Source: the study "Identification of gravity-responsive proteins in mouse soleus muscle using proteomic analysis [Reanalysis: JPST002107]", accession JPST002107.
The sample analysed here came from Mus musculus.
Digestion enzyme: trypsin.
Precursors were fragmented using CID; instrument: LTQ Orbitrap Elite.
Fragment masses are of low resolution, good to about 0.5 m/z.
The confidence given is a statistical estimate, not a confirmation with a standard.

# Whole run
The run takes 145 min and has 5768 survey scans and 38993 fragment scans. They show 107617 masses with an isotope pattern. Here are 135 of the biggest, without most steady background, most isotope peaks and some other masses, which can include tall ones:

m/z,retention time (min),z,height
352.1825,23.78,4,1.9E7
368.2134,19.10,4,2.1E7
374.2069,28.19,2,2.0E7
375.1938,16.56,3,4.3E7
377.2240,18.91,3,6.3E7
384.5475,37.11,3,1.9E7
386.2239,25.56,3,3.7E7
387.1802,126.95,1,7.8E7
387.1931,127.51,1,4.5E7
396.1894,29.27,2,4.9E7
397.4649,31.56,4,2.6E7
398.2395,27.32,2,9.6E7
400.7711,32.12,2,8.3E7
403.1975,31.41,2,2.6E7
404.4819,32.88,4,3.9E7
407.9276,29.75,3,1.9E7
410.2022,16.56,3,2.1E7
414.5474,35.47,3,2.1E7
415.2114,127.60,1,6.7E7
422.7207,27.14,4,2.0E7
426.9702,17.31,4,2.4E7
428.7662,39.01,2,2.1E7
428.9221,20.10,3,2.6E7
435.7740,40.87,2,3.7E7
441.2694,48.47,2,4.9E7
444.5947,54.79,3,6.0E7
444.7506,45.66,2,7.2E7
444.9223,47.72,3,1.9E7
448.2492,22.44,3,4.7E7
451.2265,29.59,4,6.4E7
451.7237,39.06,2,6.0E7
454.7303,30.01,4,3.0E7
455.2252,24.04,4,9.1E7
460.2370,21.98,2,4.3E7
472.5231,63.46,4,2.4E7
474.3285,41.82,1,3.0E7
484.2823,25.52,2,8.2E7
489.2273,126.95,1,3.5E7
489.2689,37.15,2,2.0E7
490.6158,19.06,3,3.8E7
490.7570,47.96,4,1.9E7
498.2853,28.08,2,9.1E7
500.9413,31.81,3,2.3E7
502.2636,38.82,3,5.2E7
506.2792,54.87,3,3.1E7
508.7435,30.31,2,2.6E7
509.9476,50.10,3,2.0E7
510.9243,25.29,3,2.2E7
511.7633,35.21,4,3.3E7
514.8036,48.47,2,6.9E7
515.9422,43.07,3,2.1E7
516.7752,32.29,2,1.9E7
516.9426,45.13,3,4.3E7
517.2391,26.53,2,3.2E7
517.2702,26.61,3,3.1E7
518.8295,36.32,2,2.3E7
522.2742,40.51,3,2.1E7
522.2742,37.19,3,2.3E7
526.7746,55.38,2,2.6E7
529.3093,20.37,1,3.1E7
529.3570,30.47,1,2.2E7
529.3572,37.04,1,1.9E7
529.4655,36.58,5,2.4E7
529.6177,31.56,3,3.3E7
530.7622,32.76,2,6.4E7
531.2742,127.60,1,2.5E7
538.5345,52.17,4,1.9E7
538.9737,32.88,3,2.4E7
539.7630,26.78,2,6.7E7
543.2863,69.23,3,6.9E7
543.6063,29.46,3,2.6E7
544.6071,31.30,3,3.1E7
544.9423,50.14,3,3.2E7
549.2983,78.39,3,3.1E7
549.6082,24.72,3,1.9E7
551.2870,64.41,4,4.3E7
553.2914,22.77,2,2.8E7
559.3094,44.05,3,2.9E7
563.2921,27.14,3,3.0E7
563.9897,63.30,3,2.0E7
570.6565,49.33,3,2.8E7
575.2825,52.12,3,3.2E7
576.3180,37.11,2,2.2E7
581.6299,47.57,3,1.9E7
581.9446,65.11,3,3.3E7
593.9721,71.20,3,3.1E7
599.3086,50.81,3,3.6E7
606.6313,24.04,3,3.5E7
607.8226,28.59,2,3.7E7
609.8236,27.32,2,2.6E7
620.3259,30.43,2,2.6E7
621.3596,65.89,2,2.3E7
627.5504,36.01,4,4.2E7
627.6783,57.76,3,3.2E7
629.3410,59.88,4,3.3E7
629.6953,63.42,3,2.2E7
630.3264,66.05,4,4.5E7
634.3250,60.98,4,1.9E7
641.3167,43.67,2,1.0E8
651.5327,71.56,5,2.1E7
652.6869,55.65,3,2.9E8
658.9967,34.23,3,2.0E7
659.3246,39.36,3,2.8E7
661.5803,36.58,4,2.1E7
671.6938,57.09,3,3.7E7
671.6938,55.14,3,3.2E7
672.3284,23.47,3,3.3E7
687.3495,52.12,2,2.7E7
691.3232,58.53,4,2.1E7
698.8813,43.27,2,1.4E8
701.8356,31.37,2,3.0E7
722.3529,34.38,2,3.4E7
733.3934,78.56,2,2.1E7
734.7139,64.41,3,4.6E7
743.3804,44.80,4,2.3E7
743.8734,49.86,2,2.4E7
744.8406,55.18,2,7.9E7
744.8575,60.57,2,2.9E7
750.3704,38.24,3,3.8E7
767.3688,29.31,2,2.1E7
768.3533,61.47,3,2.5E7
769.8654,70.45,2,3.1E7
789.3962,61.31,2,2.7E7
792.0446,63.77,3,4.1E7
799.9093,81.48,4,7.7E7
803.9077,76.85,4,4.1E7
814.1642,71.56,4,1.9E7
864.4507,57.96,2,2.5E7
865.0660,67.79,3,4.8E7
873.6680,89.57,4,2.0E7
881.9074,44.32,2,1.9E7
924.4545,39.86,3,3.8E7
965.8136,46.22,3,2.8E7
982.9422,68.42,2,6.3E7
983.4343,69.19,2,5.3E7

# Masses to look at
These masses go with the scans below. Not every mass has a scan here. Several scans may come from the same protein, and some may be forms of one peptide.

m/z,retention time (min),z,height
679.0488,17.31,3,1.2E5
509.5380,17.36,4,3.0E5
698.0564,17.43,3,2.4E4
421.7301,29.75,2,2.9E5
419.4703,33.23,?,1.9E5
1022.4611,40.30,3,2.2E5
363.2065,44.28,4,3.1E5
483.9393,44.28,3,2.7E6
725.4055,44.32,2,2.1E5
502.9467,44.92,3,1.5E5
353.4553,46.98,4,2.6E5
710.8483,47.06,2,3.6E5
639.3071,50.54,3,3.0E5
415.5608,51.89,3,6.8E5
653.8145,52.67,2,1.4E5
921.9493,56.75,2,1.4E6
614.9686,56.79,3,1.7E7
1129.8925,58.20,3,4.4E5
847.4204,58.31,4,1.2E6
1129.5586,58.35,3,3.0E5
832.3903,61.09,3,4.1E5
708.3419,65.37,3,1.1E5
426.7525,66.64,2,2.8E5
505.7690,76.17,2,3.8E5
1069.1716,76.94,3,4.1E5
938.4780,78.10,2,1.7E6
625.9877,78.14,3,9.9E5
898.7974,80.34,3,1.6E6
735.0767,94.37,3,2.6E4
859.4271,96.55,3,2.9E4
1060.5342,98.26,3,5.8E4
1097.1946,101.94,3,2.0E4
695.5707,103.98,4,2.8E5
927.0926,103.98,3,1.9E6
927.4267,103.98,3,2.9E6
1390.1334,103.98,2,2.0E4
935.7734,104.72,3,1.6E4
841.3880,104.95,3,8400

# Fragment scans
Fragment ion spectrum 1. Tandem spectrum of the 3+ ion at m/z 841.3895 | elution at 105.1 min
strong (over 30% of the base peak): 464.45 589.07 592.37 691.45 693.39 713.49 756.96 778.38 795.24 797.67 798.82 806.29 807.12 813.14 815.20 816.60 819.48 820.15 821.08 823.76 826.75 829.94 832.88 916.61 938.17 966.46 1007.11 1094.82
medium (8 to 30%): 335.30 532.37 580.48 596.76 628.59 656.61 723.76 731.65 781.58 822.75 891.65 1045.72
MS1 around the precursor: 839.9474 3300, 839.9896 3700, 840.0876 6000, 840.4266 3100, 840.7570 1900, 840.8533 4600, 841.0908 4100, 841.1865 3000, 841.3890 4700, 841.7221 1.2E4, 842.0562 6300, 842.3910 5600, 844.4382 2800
Assigned peaks:
y2 +C[+57.0215]R: 335.30
y3 +E: 464.45
y4 +Q: 592.37
y5 +V: 691.45
y7 +EA: 891.65
b9: 1045.72
b14++: 816.60
b16++ +EA: 916.61
b19++ +VQE: 1094.82
Call: KM[+15.9949]ESDLTQ[-17.0265]LQTEVEEAVQEC[+57.0215]R
Match confidence: 20%
Close rivals: KM[+15.9949]ESDLTQLQ[-17.0265]TEVEEAVQEC[+57.0215]R (confidence 10%)
These differ only in where the modification sits.
Protein: Myosin-6 (Myh6, Q02566), if the peptide is right

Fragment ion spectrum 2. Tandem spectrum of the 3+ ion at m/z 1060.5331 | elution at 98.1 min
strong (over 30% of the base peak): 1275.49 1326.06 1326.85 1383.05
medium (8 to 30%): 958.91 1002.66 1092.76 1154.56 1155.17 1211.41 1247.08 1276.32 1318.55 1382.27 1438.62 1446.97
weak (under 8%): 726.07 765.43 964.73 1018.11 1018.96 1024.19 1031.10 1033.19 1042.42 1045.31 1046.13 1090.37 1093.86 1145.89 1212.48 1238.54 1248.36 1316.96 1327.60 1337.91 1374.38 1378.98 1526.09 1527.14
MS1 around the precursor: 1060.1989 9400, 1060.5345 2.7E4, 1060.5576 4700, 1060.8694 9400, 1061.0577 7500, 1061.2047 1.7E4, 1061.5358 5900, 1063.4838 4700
Assigned peaks:
y6: 765.43
y11++: 726.07
y16++: 1033.19
y18++ +ED: 1155.17
y19++ +L: 1211.41
y20++ +A: 1247.08
y21++ +G: 1275.49
y22++ +T: 1326.06
y23++ +I: 1383.05
y24++ +Q: 1446.97
y25+++ +I: 1002.66
b24++: 1378.98
y16-H2O++: 1024.19
y24-H2O+++: 958.91
Call: SSIQITGALEDQMNQLKQYEHN[+0.9840]IINYK
Match confidence: 40%
Close rivals: SSIQITGALEDQMNQLKQYEHNIIN[+0.9840]YK (confidence 35%); SSIQITGALEDQMN[+0.9840]QLKQYEHNIINYK (confidence 5%)
These differ only in where the modification sits.
Protein: Alpha-actinin-2 (Actn2, Q9JI91)

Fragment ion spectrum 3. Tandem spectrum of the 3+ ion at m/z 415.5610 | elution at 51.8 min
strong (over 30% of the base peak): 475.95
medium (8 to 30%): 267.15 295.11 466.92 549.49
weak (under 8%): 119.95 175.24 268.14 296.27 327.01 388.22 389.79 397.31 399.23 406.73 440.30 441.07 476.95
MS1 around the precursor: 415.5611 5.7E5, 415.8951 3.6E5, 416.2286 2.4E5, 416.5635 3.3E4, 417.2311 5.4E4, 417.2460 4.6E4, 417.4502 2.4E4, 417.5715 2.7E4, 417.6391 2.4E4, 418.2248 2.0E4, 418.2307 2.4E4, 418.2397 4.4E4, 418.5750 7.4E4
Assigned peaks:
y8++: 440.30
y9++ +A: 475.95
y10++ +F: 549.49
b2 +FF: 295.11
a2: 267.15
y9-H2O++ or b4: 466.92
Call: FFATFDKAVAK
Match confidence: 99%
Protein: Calsequestrin-2 (Casq2, O09161)

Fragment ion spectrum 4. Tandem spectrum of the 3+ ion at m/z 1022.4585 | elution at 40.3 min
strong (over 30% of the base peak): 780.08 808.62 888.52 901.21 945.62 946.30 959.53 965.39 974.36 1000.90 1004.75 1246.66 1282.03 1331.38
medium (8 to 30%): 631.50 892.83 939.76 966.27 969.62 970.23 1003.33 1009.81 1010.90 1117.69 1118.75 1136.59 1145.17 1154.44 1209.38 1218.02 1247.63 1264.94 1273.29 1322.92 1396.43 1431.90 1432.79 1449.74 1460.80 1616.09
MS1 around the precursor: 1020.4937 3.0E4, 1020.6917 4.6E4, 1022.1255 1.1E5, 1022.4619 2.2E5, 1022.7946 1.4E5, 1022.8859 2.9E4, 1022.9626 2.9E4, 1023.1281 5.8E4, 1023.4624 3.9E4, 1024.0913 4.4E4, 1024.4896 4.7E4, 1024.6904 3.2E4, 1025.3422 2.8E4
Assigned peaks:
y6: 631.50
y8 +EQ: 888.52
y9 +A: 959.53
y11 +SA: 1117.69
y12 +E: 1246.66
y15++ +PSQ: 780.08
y16++ +G: 808.62
y18++ +GQ: 901.21
y19++ +Q: 965.39
y27+++: 945.62
b10: 1136.59
b13 +QGQ: 1449.74
b18++: 974.36
b25++: 1282.03
b26++ +V: 1331.38
y11 iso1: 1118.75
Call: ETPWHGQGQDQGQGPSQESAAEQGAVEKQ as its M+1 isotope
Match confidence: 40%
Close rivals: ETPWHGQGQDQGQGPSQ[+0.9840]ESAAEQGAVEKQ (confidence 10%); ETPWHGQGQDQ[+0.9840]GQGPSQESAAEQGAVEKQ (confidence 10%); ETPWHGQGQDQGQ[+0.9840]GPSQESAAEQGAVEKQ (confidence 10%)
Protein: Synaptophysin-like protein 2 (Sypl2, O89104), if the peptide is right

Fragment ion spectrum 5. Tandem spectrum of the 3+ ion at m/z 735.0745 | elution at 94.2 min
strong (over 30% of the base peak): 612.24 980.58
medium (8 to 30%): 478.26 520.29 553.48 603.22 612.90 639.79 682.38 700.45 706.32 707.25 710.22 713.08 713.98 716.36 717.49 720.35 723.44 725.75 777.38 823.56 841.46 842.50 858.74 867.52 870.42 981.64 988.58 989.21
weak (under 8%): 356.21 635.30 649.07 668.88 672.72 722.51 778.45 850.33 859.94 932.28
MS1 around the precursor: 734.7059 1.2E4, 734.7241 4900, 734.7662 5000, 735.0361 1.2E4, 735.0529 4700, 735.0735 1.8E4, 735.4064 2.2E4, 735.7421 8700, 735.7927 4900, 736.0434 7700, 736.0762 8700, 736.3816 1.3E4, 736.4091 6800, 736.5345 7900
Assigned peaks:
y4: 478.26
y7 +TFD: 841.46
y11++: 612.24
y12++ +L: 668.88
y17++: 932.28
y18++ +I: 989.21
b8: 867.52
b9 +L: 980.58
b13++: 682.38
y6-H2O: 722.51
b14-H2O++ or y6-NH3: 723.44
y7 iso1: 842.50
b9 iso1: 981.64
Call: ILINKDIGLPN[+0.9840]GLTFDPFSK
Match confidence: 80%
Protein: Nidogen-2 (Nid2, O88322), if the peptide is right

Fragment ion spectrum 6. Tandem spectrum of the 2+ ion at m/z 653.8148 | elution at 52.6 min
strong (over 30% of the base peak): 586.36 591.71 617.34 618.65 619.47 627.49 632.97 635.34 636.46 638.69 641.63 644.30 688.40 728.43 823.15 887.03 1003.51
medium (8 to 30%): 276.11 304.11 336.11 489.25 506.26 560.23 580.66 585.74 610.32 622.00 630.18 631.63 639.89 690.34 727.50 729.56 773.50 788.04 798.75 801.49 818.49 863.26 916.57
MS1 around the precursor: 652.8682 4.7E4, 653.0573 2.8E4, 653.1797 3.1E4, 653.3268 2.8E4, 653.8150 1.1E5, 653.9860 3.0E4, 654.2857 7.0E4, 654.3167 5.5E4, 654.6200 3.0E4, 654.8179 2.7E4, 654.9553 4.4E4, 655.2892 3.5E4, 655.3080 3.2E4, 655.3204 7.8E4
Assigned peaks:
y3 +WQR: 489.25
y4 +A: 560.23
y5 +G: 617.34
y6 +A: 688.40
y7 +I: 801.49
y8 +D: 916.57
y9 +S: 1003.51
b2 +[+57.0215]-M[+15.9949]V: 304.11
b4 +SD: 506.26
b6 +IA: 690.34
b8 +GA: 818.49
a2: 276.11
Call: [+57.0215]-M[+15.9949]VSDIAGAWQR
Match confidence: 70%
Protein: Alpha-actinin-2 (Actn2, Q9JI91), if the peptide is right

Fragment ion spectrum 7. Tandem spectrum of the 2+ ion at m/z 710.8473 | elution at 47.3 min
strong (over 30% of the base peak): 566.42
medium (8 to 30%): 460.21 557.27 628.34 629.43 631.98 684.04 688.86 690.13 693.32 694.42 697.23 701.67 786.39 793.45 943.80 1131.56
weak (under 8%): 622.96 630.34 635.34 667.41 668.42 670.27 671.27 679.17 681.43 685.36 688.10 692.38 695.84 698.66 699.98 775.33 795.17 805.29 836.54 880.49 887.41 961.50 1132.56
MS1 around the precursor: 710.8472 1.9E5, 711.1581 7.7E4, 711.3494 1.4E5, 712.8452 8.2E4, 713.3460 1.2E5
Assigned peaks:
y4: 460.21
y6 +PA: 628.34
y8 +AS: 786.39
y9 +T: 887.41
y11 +PF: 1131.56
y11++: 566.42
y12++ +M: 631.98
y13++ +A: 667.41
b6: 635.34
b8 +AS: 793.45
b10 +PA: 961.50
y11-H2O++: 557.27
b8-H2O: 775.33
prec-H2O++: 701.67
y6 iso1: 629.43
y11 iso1: 1132.56
Call: SAMPFTASPAPSTR
Match confidence: 99%
Protein: PDZ and LIM domain protein 1 (Pdlim1, O70400)

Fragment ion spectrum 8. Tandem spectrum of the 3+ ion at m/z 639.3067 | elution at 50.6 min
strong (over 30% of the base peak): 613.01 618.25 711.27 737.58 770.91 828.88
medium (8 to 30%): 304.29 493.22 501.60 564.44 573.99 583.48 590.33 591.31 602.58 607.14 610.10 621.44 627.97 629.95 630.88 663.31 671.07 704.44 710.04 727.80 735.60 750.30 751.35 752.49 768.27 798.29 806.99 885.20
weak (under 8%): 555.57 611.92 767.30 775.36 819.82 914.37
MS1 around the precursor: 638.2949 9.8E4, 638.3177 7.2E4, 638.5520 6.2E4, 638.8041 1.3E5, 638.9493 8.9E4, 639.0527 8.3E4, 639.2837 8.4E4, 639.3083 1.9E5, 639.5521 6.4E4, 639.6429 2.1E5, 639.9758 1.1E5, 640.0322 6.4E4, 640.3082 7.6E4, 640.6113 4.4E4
Assigned peaks:
y2 +ER: 304.29
y6: 798.29
y10++: 613.01
y11++ +D: 671.07
y12++ +E: 735.60
y13++ +A: 770.91
y14++ +D: 828.88
y15++ +L: 885.20
b14++: 806.99
a6: 663.31
Call: M[+15.9949]LDAEDIVNTPK[+57.0215]PDER
Match confidence: 50%
Close rivals: M[+15.9949]LDAEDIVNTPKPD[+57.0215]ER (confidence 20%)
These differ only in where the modification sits.
Protein: Alpha-actinin-2 (Actn2, Q9JI91), if the peptide is right

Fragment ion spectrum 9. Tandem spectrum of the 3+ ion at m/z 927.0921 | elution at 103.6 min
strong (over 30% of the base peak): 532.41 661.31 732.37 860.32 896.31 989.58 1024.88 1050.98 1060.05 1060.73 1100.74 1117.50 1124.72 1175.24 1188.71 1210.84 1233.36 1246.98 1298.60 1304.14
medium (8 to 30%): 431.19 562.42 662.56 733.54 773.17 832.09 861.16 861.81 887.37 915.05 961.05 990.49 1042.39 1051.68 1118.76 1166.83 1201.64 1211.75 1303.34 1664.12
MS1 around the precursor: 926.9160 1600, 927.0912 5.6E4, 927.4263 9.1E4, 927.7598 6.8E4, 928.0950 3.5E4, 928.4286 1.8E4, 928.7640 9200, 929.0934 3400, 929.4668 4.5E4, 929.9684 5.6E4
Assigned peaks:
y4: 431.19
y5 +T: 532.41
y6 +E: 661.31
y7 +A: 732.37
y8 +Q: 860.32
y9 +E: 989.58
y11 +GA: 1117.50
y12 +A: 1188.71
y19++: 1050.98
y20++ +V: 1100.74
b14++: 832.09
b16++ +GA: 896.31
b18++ +EQ: 1024.88
b19++ +A: 1060.05
b20++ +E: 1124.72
b21++ +T: 1175.24
b22++ +A: 1210.84
b24++ +AN: 1303.34
b5-H2O: 562.42
b22-H2O++: 1201.64
b16-H2O++ or b16-NH3++: 887.37
y7 iso1: 733.54
y8 iso1: 861.16
y9 iso1: 990.49
Call: AIMTYVSC[+57.0215]FYHAFAGAEQAETAANR
Match confidence: 99%
Protein: Alpha-actinin-2 (Actn2, Q9JI91) (or a close relative)

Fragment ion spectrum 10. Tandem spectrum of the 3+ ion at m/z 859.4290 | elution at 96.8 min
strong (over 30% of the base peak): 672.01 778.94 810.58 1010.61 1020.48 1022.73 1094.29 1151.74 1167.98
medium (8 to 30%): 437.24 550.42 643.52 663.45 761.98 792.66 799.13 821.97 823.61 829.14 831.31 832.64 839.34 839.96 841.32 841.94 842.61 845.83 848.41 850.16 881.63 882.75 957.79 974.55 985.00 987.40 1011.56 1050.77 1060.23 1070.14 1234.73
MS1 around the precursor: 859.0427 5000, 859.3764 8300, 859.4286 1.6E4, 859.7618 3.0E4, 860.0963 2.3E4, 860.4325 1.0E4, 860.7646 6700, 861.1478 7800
Assigned peaks:
y3 +FDR: 437.24
y4 +L: 550.42
y5 +L: 663.45
y6 +F: 810.58
y7 +A: 881.63
y8 +E: 1010.61
y10++ +FK[+57.0215]: 672.01
y16++: 1050.77
y17++ +S: 1094.29
y18++ +F: 1167.98
y18+++: 778.94
y19+++ +E: 821.97
b10: 1234.73
b13++ +FK[+57.0215]E: 848.41
b15++ +AF: 957.79
y7 iso1: 882.75
y8 iso1: 1011.56
Call: IEFSKEQQEDFK[+57.0215]EAFLLFDR
Match confidence: 25%
Close rivals: IEFSK[+57.0215]EQQEDFKEAFLLFDR (confidence 25%); IEFSKE[+57.0215]QQEDFKEAFLLFDR (confidence 5%)
These differ only in where the modification sits.
Protein: Myosin light chain 1/3, skeletal muscle isoform (Myl1, P05977), if the peptide is right

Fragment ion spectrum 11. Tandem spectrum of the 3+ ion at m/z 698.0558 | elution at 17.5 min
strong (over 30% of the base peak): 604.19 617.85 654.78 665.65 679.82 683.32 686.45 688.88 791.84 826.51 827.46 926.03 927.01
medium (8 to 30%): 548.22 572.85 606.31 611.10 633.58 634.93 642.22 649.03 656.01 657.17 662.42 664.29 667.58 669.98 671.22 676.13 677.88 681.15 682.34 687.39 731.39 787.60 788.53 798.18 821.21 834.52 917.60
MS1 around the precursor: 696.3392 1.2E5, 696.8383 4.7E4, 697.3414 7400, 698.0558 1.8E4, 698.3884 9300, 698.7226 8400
Assigned peaks:
y11++: 572.85
y12++ +K[+57.0215]: 665.65
y15++ +PKP: 826.51
y17++ +AK: 926.03
y17+++: 617.85
Call: IQAKPKPK[+57.0215]PNQNLSEASGK
Match confidence: 15%
Close rivals: IQAKPK[+57.0215]PKPNQNLSEASGK (confidence 10%); IQAKPKPKPNQNLSE[+57.0215]ASGK (confidence 5%)
These differ only in where the modification sits.
Protein: Synaptopodin (Synpo, Q8CC35), if the peptide is right

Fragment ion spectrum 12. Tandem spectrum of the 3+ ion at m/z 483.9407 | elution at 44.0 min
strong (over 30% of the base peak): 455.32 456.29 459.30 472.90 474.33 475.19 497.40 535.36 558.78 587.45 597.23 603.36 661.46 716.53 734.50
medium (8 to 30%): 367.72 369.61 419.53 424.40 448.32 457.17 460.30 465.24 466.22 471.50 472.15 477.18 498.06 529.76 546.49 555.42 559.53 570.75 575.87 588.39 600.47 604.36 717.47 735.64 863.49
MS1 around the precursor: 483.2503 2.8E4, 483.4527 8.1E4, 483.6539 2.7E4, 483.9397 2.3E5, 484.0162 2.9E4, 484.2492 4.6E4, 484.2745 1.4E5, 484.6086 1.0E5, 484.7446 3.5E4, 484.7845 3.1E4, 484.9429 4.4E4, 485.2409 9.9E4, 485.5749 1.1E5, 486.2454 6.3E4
Assigned peaks:
y4: 459.30
y5 +K: 587.45
y6 +F: 734.50
y6++: 367.72
y7++ +I: 424.40
y8++ +F: 498.06
b4: 456.29
b5 +F: 603.36
b6 +I: 716.53
b7 +F: 863.49
y4 iso1: 460.30
y5 iso1: 588.39
b5 iso1: 604.36
b6 iso1: 717.47
y6 iso1: 735.64
Call: RAPMFIFKPQSK
Match confidence: 90%
Protein: Myotilin (Myot, Q9JIF9)

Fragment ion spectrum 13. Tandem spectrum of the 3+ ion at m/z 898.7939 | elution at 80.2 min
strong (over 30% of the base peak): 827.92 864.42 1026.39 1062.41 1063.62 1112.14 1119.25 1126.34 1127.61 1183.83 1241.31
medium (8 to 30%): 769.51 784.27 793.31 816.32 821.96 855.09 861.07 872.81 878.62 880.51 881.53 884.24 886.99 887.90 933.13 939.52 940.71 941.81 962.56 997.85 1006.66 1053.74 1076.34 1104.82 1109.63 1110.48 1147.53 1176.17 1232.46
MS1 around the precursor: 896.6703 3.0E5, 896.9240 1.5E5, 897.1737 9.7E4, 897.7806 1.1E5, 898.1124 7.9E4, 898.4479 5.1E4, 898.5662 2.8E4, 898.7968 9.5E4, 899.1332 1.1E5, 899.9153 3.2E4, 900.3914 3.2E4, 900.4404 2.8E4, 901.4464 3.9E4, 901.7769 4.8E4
Assigned peaks: none made
Call: not identified

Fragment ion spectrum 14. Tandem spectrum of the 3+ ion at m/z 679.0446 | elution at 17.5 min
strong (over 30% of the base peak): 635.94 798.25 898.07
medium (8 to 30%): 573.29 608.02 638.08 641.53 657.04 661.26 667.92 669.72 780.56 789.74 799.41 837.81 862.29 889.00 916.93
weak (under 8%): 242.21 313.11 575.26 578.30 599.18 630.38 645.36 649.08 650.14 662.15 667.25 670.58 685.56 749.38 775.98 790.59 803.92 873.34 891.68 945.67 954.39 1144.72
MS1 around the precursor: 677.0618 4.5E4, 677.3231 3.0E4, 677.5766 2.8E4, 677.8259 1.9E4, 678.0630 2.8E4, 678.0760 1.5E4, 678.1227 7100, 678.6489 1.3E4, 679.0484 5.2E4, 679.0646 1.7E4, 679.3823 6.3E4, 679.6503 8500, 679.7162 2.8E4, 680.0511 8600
Assigned peaks:
y6: 578.30
y11: 1144.72
y13++ +PK: 685.56
y14++ +K: 749.38
y15++ +P: 798.25
y16++ +K: 862.29
y16+++: 575.26
y18+++ +QA: 641.53
b2 +IQ: 242.21
b3 +A: 313.11
b8: 891.68
b15++: 837.81
b17++ +AS: 916.93
Call: IQAKPKPKPNQNLSEASGK
Match confidence: 90%
Protein: Synaptopodin (Synpo, Q8CC35)

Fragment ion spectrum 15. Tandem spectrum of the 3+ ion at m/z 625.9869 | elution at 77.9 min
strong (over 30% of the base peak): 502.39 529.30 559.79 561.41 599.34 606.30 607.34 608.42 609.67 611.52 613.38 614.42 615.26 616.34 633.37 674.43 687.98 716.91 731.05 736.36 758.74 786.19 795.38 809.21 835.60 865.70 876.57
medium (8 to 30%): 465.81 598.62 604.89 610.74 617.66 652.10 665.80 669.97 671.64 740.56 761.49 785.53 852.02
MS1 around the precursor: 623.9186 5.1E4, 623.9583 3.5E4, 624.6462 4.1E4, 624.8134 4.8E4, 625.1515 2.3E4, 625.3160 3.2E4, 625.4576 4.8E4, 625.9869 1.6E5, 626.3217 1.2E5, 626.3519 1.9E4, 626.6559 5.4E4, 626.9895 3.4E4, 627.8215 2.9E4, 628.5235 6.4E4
Assigned peaks:
y4: 502.39
y5 +M: 633.37
y6 +Q: 761.49
y7 +D: 876.57
y9++ +LE: 559.79
y12++ +TGA: 674.43
y13++ +I: 731.05
y14++ +Q: 795.38
b5: 529.30
b13++: 687.98
b15++ +NQ: 809.21
b16++ +L: 865.70
b8-H2O: 740.56
Call: SSIQITGALEDQMNQLK
Match confidence: 99%
Protein: Alpha-actinin-2 (Actn2, Q9JI91)

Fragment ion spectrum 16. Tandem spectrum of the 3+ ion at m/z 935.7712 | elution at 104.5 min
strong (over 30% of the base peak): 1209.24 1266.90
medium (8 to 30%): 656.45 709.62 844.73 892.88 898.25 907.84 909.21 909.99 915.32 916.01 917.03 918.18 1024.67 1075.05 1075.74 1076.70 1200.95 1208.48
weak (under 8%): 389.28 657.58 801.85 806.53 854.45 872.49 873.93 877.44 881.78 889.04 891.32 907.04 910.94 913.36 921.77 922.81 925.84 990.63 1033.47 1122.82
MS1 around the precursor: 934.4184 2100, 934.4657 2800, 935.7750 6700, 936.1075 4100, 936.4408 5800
Assigned peaks: none made
Call: unidentified

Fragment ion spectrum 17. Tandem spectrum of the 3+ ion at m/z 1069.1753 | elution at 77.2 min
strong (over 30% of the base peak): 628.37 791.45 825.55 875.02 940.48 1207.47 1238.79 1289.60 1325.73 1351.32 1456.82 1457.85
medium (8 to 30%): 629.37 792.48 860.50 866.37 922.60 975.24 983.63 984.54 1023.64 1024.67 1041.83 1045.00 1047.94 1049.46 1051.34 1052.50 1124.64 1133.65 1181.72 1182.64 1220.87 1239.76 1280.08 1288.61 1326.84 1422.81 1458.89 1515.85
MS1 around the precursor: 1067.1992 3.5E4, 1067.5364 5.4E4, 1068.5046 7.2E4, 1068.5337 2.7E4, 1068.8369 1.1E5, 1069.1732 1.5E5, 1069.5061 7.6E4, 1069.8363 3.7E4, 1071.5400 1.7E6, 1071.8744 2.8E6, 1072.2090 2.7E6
Assigned peaks:
y6: 628.37
y7 +Y: 791.45
y8 +M: 922.60
y9 +T: 1023.64
y10 +T: 1124.64
y11 +G: 1181.72
b21++: 1207.47
b25++: 1422.81
b27++ +AD: 1515.85
y6 iso1: 629.37
y7 iso1: 792.48
y11 iso1: 1182.64
Call: C[+57.0215]DVDIRKDLYANTVLSC[+57.0215]GTTMYPGIADR as its M+1 isotope
Match confidence: 90%

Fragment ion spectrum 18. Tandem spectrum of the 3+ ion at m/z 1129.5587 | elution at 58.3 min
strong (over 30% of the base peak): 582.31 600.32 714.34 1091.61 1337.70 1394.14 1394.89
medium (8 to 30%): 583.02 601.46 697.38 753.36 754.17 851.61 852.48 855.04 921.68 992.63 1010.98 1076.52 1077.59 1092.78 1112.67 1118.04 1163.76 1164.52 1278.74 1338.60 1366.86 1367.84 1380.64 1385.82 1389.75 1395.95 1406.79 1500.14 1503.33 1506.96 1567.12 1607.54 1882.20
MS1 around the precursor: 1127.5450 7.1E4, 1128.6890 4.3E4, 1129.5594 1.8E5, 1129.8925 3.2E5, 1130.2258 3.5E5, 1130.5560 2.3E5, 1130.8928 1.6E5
Assigned peaks:
y5: 600.32
y6 +N: 714.34
y7 +H: 851.61
y9 +PQ: 1076.52
y10 +S: 1163.76
y11 +D: 1278.74
y12 +Q: 1406.79
y13++ +V: 753.36
y18++: 1010.98
b9: 921.68
b10 +A: 992.63
b11 +V: 1091.61
b13 +FQ: 1366.86
b18: 1882.20
b21++ +VQD: 1112.67
b26++: 1394.14
y6-NH3: 697.38
y12-NH3: 1389.75
y10++ or y5-H2O: 582.31
y5 iso1: 601.46
y9 iso1: 1077.59
b11 iso1: 1092.78
b13 iso1: 1367.84
Call: RLLGPQNAAAVFQAQNSDVQDSPQHNPEQAR
Match confidence: 90%
Protein: Myotilin (Myot, Q9JIF9)

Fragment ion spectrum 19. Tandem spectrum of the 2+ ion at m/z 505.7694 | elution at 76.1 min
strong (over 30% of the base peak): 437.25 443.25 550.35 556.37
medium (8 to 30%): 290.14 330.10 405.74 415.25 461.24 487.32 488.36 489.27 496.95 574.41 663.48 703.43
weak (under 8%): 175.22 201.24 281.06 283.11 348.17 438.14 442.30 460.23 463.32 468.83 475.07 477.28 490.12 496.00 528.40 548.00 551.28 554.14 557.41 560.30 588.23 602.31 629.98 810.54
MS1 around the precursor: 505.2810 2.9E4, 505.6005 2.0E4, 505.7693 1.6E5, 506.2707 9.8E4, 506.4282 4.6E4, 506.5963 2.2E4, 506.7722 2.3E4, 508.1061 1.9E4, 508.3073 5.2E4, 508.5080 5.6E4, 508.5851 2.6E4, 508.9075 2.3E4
Assigned peaks:
y1 +R: 175.22
y2 +D: 290.14
y3 +F: 437.25
y4 +L: 550.35
y5 +L: 663.48
y6 +F: 810.54
y6++: 405.74
b2 +EA: 201.24
b3 +F: 348.17
b4 +L: 461.24
b5 +L: 574.41
b3-H2O: 330.10
b4-H2O: 443.25
b5-H2O: 556.37
b6-H2O: 703.43
prec-H2O++: 496.95
y3 iso1: 438.14
y4 iso1: 551.28
b5-H2O iso1: 557.41
Call: EAFLLFDR
Match confidence: 99%
Protein: Myosin light chain 1/3, skeletal muscle isoform (Myl1, P05977) (or a close relative)

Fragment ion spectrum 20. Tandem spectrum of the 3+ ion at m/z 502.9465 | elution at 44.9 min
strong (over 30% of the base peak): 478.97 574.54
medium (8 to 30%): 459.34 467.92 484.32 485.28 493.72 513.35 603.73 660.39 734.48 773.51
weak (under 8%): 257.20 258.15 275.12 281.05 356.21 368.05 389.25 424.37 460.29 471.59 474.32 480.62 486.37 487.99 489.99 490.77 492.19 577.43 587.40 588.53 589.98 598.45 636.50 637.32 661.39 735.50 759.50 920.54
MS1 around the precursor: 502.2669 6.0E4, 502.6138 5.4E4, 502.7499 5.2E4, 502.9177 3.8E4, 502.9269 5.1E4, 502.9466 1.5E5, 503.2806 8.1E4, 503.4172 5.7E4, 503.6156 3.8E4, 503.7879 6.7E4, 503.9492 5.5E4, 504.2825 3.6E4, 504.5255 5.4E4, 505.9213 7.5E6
Against scan 12, the neutral mass is about 57.02 Da heavier. Recurring here: scan 12's y4, y5, y6 and y7++. Moved by the same mass: scan 12's b4 to 513.35, b5 to 660.39, b6 to 773.51, b7 to 920.54.
Assigned peaks:
y4: 459.34
y5 +K: 587.40
y6 +F: 734.48
y7++ +I: 424.37
b4: 513.35
b5 +F: 660.39
b6 +I: 773.51
b7 +F: 920.54
a4: 485.28
y4 iso1: 460.29
b5 iso1: 661.39
y6 iso1: 735.50
Call: [+57.0215]-RAPMFIFKPQSK
Match confidence: 60%
Close rivals: RAPM[+57.0215]FIFKPQSK (confidence 10%)
These differ only in where the modification sits.
Protein: Myotilin (Myot, Q9JIF9), if the peptide is right

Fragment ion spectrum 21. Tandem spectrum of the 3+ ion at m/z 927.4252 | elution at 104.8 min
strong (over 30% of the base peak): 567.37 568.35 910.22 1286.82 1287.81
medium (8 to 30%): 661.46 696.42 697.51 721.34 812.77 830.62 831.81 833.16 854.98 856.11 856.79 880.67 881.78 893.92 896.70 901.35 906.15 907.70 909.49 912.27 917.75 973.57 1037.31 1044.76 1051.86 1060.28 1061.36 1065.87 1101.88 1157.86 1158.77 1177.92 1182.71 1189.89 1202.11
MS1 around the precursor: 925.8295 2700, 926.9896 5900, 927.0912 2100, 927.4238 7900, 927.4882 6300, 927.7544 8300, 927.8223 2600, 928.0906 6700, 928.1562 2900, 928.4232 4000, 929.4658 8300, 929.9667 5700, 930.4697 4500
Assigned peaks: none made
Call: unknown

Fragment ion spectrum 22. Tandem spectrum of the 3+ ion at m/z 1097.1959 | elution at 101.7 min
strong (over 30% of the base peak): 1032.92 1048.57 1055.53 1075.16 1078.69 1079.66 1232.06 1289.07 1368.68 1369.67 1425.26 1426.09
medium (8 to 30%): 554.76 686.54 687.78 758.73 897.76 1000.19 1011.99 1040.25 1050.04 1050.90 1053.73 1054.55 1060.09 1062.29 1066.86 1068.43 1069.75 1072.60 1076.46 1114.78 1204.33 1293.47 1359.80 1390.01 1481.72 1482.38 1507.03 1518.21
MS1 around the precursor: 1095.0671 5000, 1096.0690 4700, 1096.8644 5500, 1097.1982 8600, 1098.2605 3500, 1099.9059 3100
Assigned peaks:
y19++: 1032.92
y23++: 1232.06
y24++ +I: 1289.07
y25++ +C[+57.0215]: 1368.68
y26++ +L: 1425.26
y27++ +N: 1482.38
y29+++ +IA: 1050.04
y25-H2O++: 1359.80
Call: AAIANLC[+57.0215]IGDLITAIDGEDTSSM[+15.9949]THLEAQN[+0.9840]K
Match confidence: 40%
Close rivals: AAIANLC[+57.0215]IGDLITAIDGEDTSSM[+15.9949]THLEAQ[+0.9840]NK (confidence 15%)
These differ only in where the modification sits.
Protein: PDZ and LIM domain protein 1 (Pdlim1, O70400), if the peptide is right

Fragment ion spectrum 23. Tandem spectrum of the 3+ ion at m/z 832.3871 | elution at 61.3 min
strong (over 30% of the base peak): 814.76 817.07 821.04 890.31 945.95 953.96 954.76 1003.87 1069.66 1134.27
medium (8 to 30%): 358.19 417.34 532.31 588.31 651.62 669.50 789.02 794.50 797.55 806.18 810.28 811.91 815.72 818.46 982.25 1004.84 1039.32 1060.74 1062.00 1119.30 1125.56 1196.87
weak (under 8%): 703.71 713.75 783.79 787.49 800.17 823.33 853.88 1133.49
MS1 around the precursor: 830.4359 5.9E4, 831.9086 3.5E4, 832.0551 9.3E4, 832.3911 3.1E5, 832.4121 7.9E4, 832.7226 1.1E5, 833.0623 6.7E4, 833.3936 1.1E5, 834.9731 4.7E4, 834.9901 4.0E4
Assigned peaks:
y4: 417.34
y5 +D: 532.31
y6 +H: 669.50
y11++: 651.62
y14++ +N[+0.9840]TD: 817.07
y15++ +F: 890.31
y16++ +Q: 954.76
y17++ +V: 1003.87
y18++ +M: 1069.66
y18+++: 713.75
y19++ +E: 1134.27
y20+++ +N: 794.50
b3 +NNE: 358.19
b5 +MV: 588.31
b16++: 982.25
y18-H2O++: 1060.74
b14-H2O++: 823.33
Call: NNEMVQFN[+0.9840]TDRISLYHDNAGR
Match confidence: 70%
Protein: Myotilin (Myot, Q9JIF9), if the peptide is right

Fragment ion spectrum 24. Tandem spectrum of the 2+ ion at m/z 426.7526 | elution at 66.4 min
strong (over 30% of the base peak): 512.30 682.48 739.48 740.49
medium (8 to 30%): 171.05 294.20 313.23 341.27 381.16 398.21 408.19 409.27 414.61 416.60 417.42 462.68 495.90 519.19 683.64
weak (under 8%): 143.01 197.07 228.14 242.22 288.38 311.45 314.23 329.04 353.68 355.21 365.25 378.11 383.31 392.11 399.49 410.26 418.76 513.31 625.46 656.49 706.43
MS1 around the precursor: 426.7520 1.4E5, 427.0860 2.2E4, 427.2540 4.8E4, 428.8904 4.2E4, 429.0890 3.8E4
Assigned peaks:
y2 +FK: 294.20
y3 +A: 365.25
y4 +F: 512.30
y5 +I: 625.46
y6 +G: 682.48
y7 +G: 739.48
b2 +IG: 171.05
b3 +G: 228.14
b4 +I: 341.27
b7 +FAF: 706.43
y5++ or a4: 313.23
y4 iso1: 513.31
y6 iso1: 683.64
y7 iso1: 740.49
Call: IGGIFAFK
Match confidence: 99%
Protein: Sterol carrier protein 2 (Scp2, P32020)

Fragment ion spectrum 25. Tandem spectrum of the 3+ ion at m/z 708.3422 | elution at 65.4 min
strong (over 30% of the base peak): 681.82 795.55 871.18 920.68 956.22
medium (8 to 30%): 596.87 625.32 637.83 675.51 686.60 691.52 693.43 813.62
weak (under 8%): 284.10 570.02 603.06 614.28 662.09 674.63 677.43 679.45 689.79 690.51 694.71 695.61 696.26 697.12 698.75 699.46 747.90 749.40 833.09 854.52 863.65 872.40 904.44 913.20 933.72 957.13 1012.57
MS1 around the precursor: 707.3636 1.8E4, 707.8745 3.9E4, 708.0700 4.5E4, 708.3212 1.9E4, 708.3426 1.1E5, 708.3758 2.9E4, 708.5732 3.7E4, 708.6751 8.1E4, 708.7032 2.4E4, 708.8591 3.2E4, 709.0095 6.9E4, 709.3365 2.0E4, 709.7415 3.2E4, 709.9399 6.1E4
Assigned peaks:
y11++: 749.40
y12++ +Q: 813.62
y13++ +N[+0.9840]: 871.18
y14++ +V: 920.68
y15++ +A: 956.22
y15+++: 637.83
y16++ +L: 1012.57
y16+++: 675.51
b3 +VLA: 284.10
b11-H2O++: 625.32
Call: VLAVN[+0.9840]QENERLMEEYER
Match confidence: 25%
Close rivals: VLAVNQEN[+0.9840]ERLMEEYER (confidence 10%); VLAVNQ[+0.9840]ENERLMEEYER (confidence 10%)
These differ only in where the modification sits.
Protein: Alpha-actinin-2 (Actn2, Q9JI91), if the peptide is right

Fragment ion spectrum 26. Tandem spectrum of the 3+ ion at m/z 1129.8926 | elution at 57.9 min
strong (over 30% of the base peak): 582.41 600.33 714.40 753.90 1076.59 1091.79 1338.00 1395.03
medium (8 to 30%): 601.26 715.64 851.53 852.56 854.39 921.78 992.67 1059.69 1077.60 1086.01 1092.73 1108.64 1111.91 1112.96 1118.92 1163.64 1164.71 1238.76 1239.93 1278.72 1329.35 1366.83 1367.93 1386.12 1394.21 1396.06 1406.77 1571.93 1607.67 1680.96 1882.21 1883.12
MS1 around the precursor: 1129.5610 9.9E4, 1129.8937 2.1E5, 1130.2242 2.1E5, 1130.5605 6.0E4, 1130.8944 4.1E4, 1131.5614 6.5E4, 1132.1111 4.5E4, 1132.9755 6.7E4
Assigned peaks:
y5: 600.33
y6 +N: 714.40
y7 +H: 851.53
y9 +PQ: 1076.59
y10 +S: 1163.64
y11 +D: 1278.72
y12 +Q: 1406.77
y15++ +SDV: 854.39
b10: 992.67
b11 +V: 1091.79
b12 +F: 1238.76
b13 +Q: 1366.83
b21++: 1112.96
b26++: 1394.21
y9-NH3: 1059.69
y10++ or y5-H2O: 582.41
y5 iso1: 601.26
y7 iso1: 852.56
y9 iso1: 1077.60
b11 iso1: 1092.73
b13 iso1: 1367.93
Call: RLLGPQNAAAVFQAQNSDVQDSPQHNPEQAR as its M+1 isotope
Match confidence: 65%
Close rivals: RLLGPQNAAAVFQAQN[+0.9840]SDVQDSPQHNPEQAR (confidence 20%)
Protein: Myotilin (Myot, Q9JIF9), if the peptide is right

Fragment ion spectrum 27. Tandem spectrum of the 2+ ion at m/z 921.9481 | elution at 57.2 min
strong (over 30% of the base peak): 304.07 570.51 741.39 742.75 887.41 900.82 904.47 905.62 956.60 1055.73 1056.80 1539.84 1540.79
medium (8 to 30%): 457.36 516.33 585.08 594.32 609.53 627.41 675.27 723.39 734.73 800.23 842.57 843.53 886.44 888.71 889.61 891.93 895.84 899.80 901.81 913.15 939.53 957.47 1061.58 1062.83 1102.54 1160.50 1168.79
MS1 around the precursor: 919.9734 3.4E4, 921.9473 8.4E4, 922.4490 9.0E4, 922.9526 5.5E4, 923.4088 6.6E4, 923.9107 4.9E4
Assigned peaks:
y2 +ER: 304.07
y4 +PD: 516.33
y6 +PK: 741.39
y7 +T: 842.57
y8 +N: 956.60
y9 +V: 1055.73
y10 +I: 1168.79
y10++: 585.08
y13++ +AED: 742.75
y14++ +D: 800.23
b6: 675.27
b8 +IV: 887.41
b10 +NT: 1102.54
b14: 1539.84
y5-NH3: 627.41
y6-H2O: 723.39
y8-NH3: 939.53
prec-H2O++: 913.15
y8 iso1: 957.47
b14 iso1: 1540.79
Call: MLDAEDIVNTPKPDER
Match confidence: 99%
Protein: Alpha-actinin-2 (Actn2, Q9JI91)

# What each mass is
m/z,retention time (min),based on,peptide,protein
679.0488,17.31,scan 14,IQAKPKPKPNQNLSEASGK,Synpo
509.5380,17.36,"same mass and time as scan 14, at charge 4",IQAKPKPKPNQNLSEASGK,Synpo
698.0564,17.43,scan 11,IQAKPKPK[+57.0215]PNQNLSEASGK (only a guess),"Synpo, if the peptide is right"
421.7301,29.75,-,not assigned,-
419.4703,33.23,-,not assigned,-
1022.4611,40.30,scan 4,ETPWHGQGQDQGQGPSQESAAEQGAVEKQ as its M+1 isotope (only a guess),"Sypl2, if the peptide is right"
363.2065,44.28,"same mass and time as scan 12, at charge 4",RAPMFIFKPQSK,Myot
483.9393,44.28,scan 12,RAPMFIFKPQSK,Myot
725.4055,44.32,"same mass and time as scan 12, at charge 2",RAPMFIFKPQSK,Myot
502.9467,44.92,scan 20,[+57.0215]-RAPMFIFKPQSK (uncertain),"Myot, if the peptide is right"
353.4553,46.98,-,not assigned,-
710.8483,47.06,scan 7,SAMPFTASPAPSTR,Pdlim1
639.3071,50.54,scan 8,M[+15.9949]LDAEDIVNTPK[+57.0215]PDER (uncertain),"Actn2, if the peptide is right"
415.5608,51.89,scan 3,FFATFDKAVAK,Casq2
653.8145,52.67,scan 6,[+57.0215]-M[+15.9949]VSDIAGAWQR (uncertain),"Actn2, if the peptide is right"
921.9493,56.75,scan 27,MLDAEDIVNTPKPDER,Actn2
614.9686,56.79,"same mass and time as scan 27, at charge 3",MLDAEDIVNTPKPDER,Actn2
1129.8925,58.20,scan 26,RLLGPQNAAAVFQAQNSDVQDSPQHNPEQAR as its M+1 isotope (uncertain),"Myot, if the peptide is right"
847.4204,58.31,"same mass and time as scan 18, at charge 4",RLLGPQNAAAVFQAQNSDVQDSPQHNPEQAR,Myot
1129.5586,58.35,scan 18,RLLGPQNAAAVFQAQNSDVQDSPQHNPEQAR,Myot
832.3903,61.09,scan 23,NNEMVQFN[+0.9840]TDRISLYHDNAGR (uncertain),"Myot, if the peptide is right"
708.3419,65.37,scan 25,VLAVN[+0.9840]QENERLMEEYER (only a guess),"Actn2, if the peptide is right"
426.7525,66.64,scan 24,IGGIFAFK,Scp2
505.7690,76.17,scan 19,EAFLLFDR,Myl1 (or a close relative)
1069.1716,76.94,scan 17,C[+57.0215]DVDIRKDLYANTVLSC[+57.0215]GTTMYPGIADR as its M+1 isotope,-
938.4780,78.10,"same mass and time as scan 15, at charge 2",SSIQITGALEDQMNQLK,Actn2
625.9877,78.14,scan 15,SSIQITGALEDQMNQLK,Actn2
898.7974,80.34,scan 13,not assigned,-
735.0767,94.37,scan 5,ILINKDIGLPN[+0.9840]GLTFDPFSK (uncertain),"Nid2, if the peptide is right"
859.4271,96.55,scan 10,IEFSKEQQEDFK[+57.0215]EAFLLFDR (only a guess),"Myl1, if the peptide is right"
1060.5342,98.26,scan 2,SSIQITGALEDQMNQLKQYEHN[+0.9840]IINYK (site uncertain),Actn2
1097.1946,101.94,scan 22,AAIANLC[+57.0215]IGDLITAIDGEDTSSM[+15.9949]THLEAQN[+0.9840]K (only a guess),"Pdlim1, if the peptide is right"
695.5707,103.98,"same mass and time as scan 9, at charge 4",AIMTYVSC[+57.0215]FYHAFAGAEQAETAANR,Actn2 (or a close relative)
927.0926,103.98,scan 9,AIMTYVSC[+57.0215]FYHAFAGAEQAETAANR,Actn2 (or a close relative)
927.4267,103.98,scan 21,not assigned,-
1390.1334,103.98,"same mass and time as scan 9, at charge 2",AIMTYVSC[+57.0215]FYHAFAGAEQAETAANR,Actn2 (or a close relative)
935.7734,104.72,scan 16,not assigned,-
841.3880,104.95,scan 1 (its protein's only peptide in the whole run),KM[+15.9949]ESDLTQ[-17.0265]LQTEVEEAVQEC[+57.0215]R (only a guess),"Myh6, if the peptide is right (rests on one peptide)"

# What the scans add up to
- Scans 2, 9, 15 and 27: 4 peptides of Alpha-actinin-2 (Actn2, Q9JI91). These scans cover residues 228-268 and 663-689 of its 894 residues. 1 of the peptides could also come from a close relative. Scans 6, 8 and 25 may belong here too.
- Scans 12 and 18: 2 peptides of Myotilin (Myot, Q9JIF9). These scans cover residues 187-217 and 345-356 of its 496 residues. Scans 20, 23 and 26 may belong here too.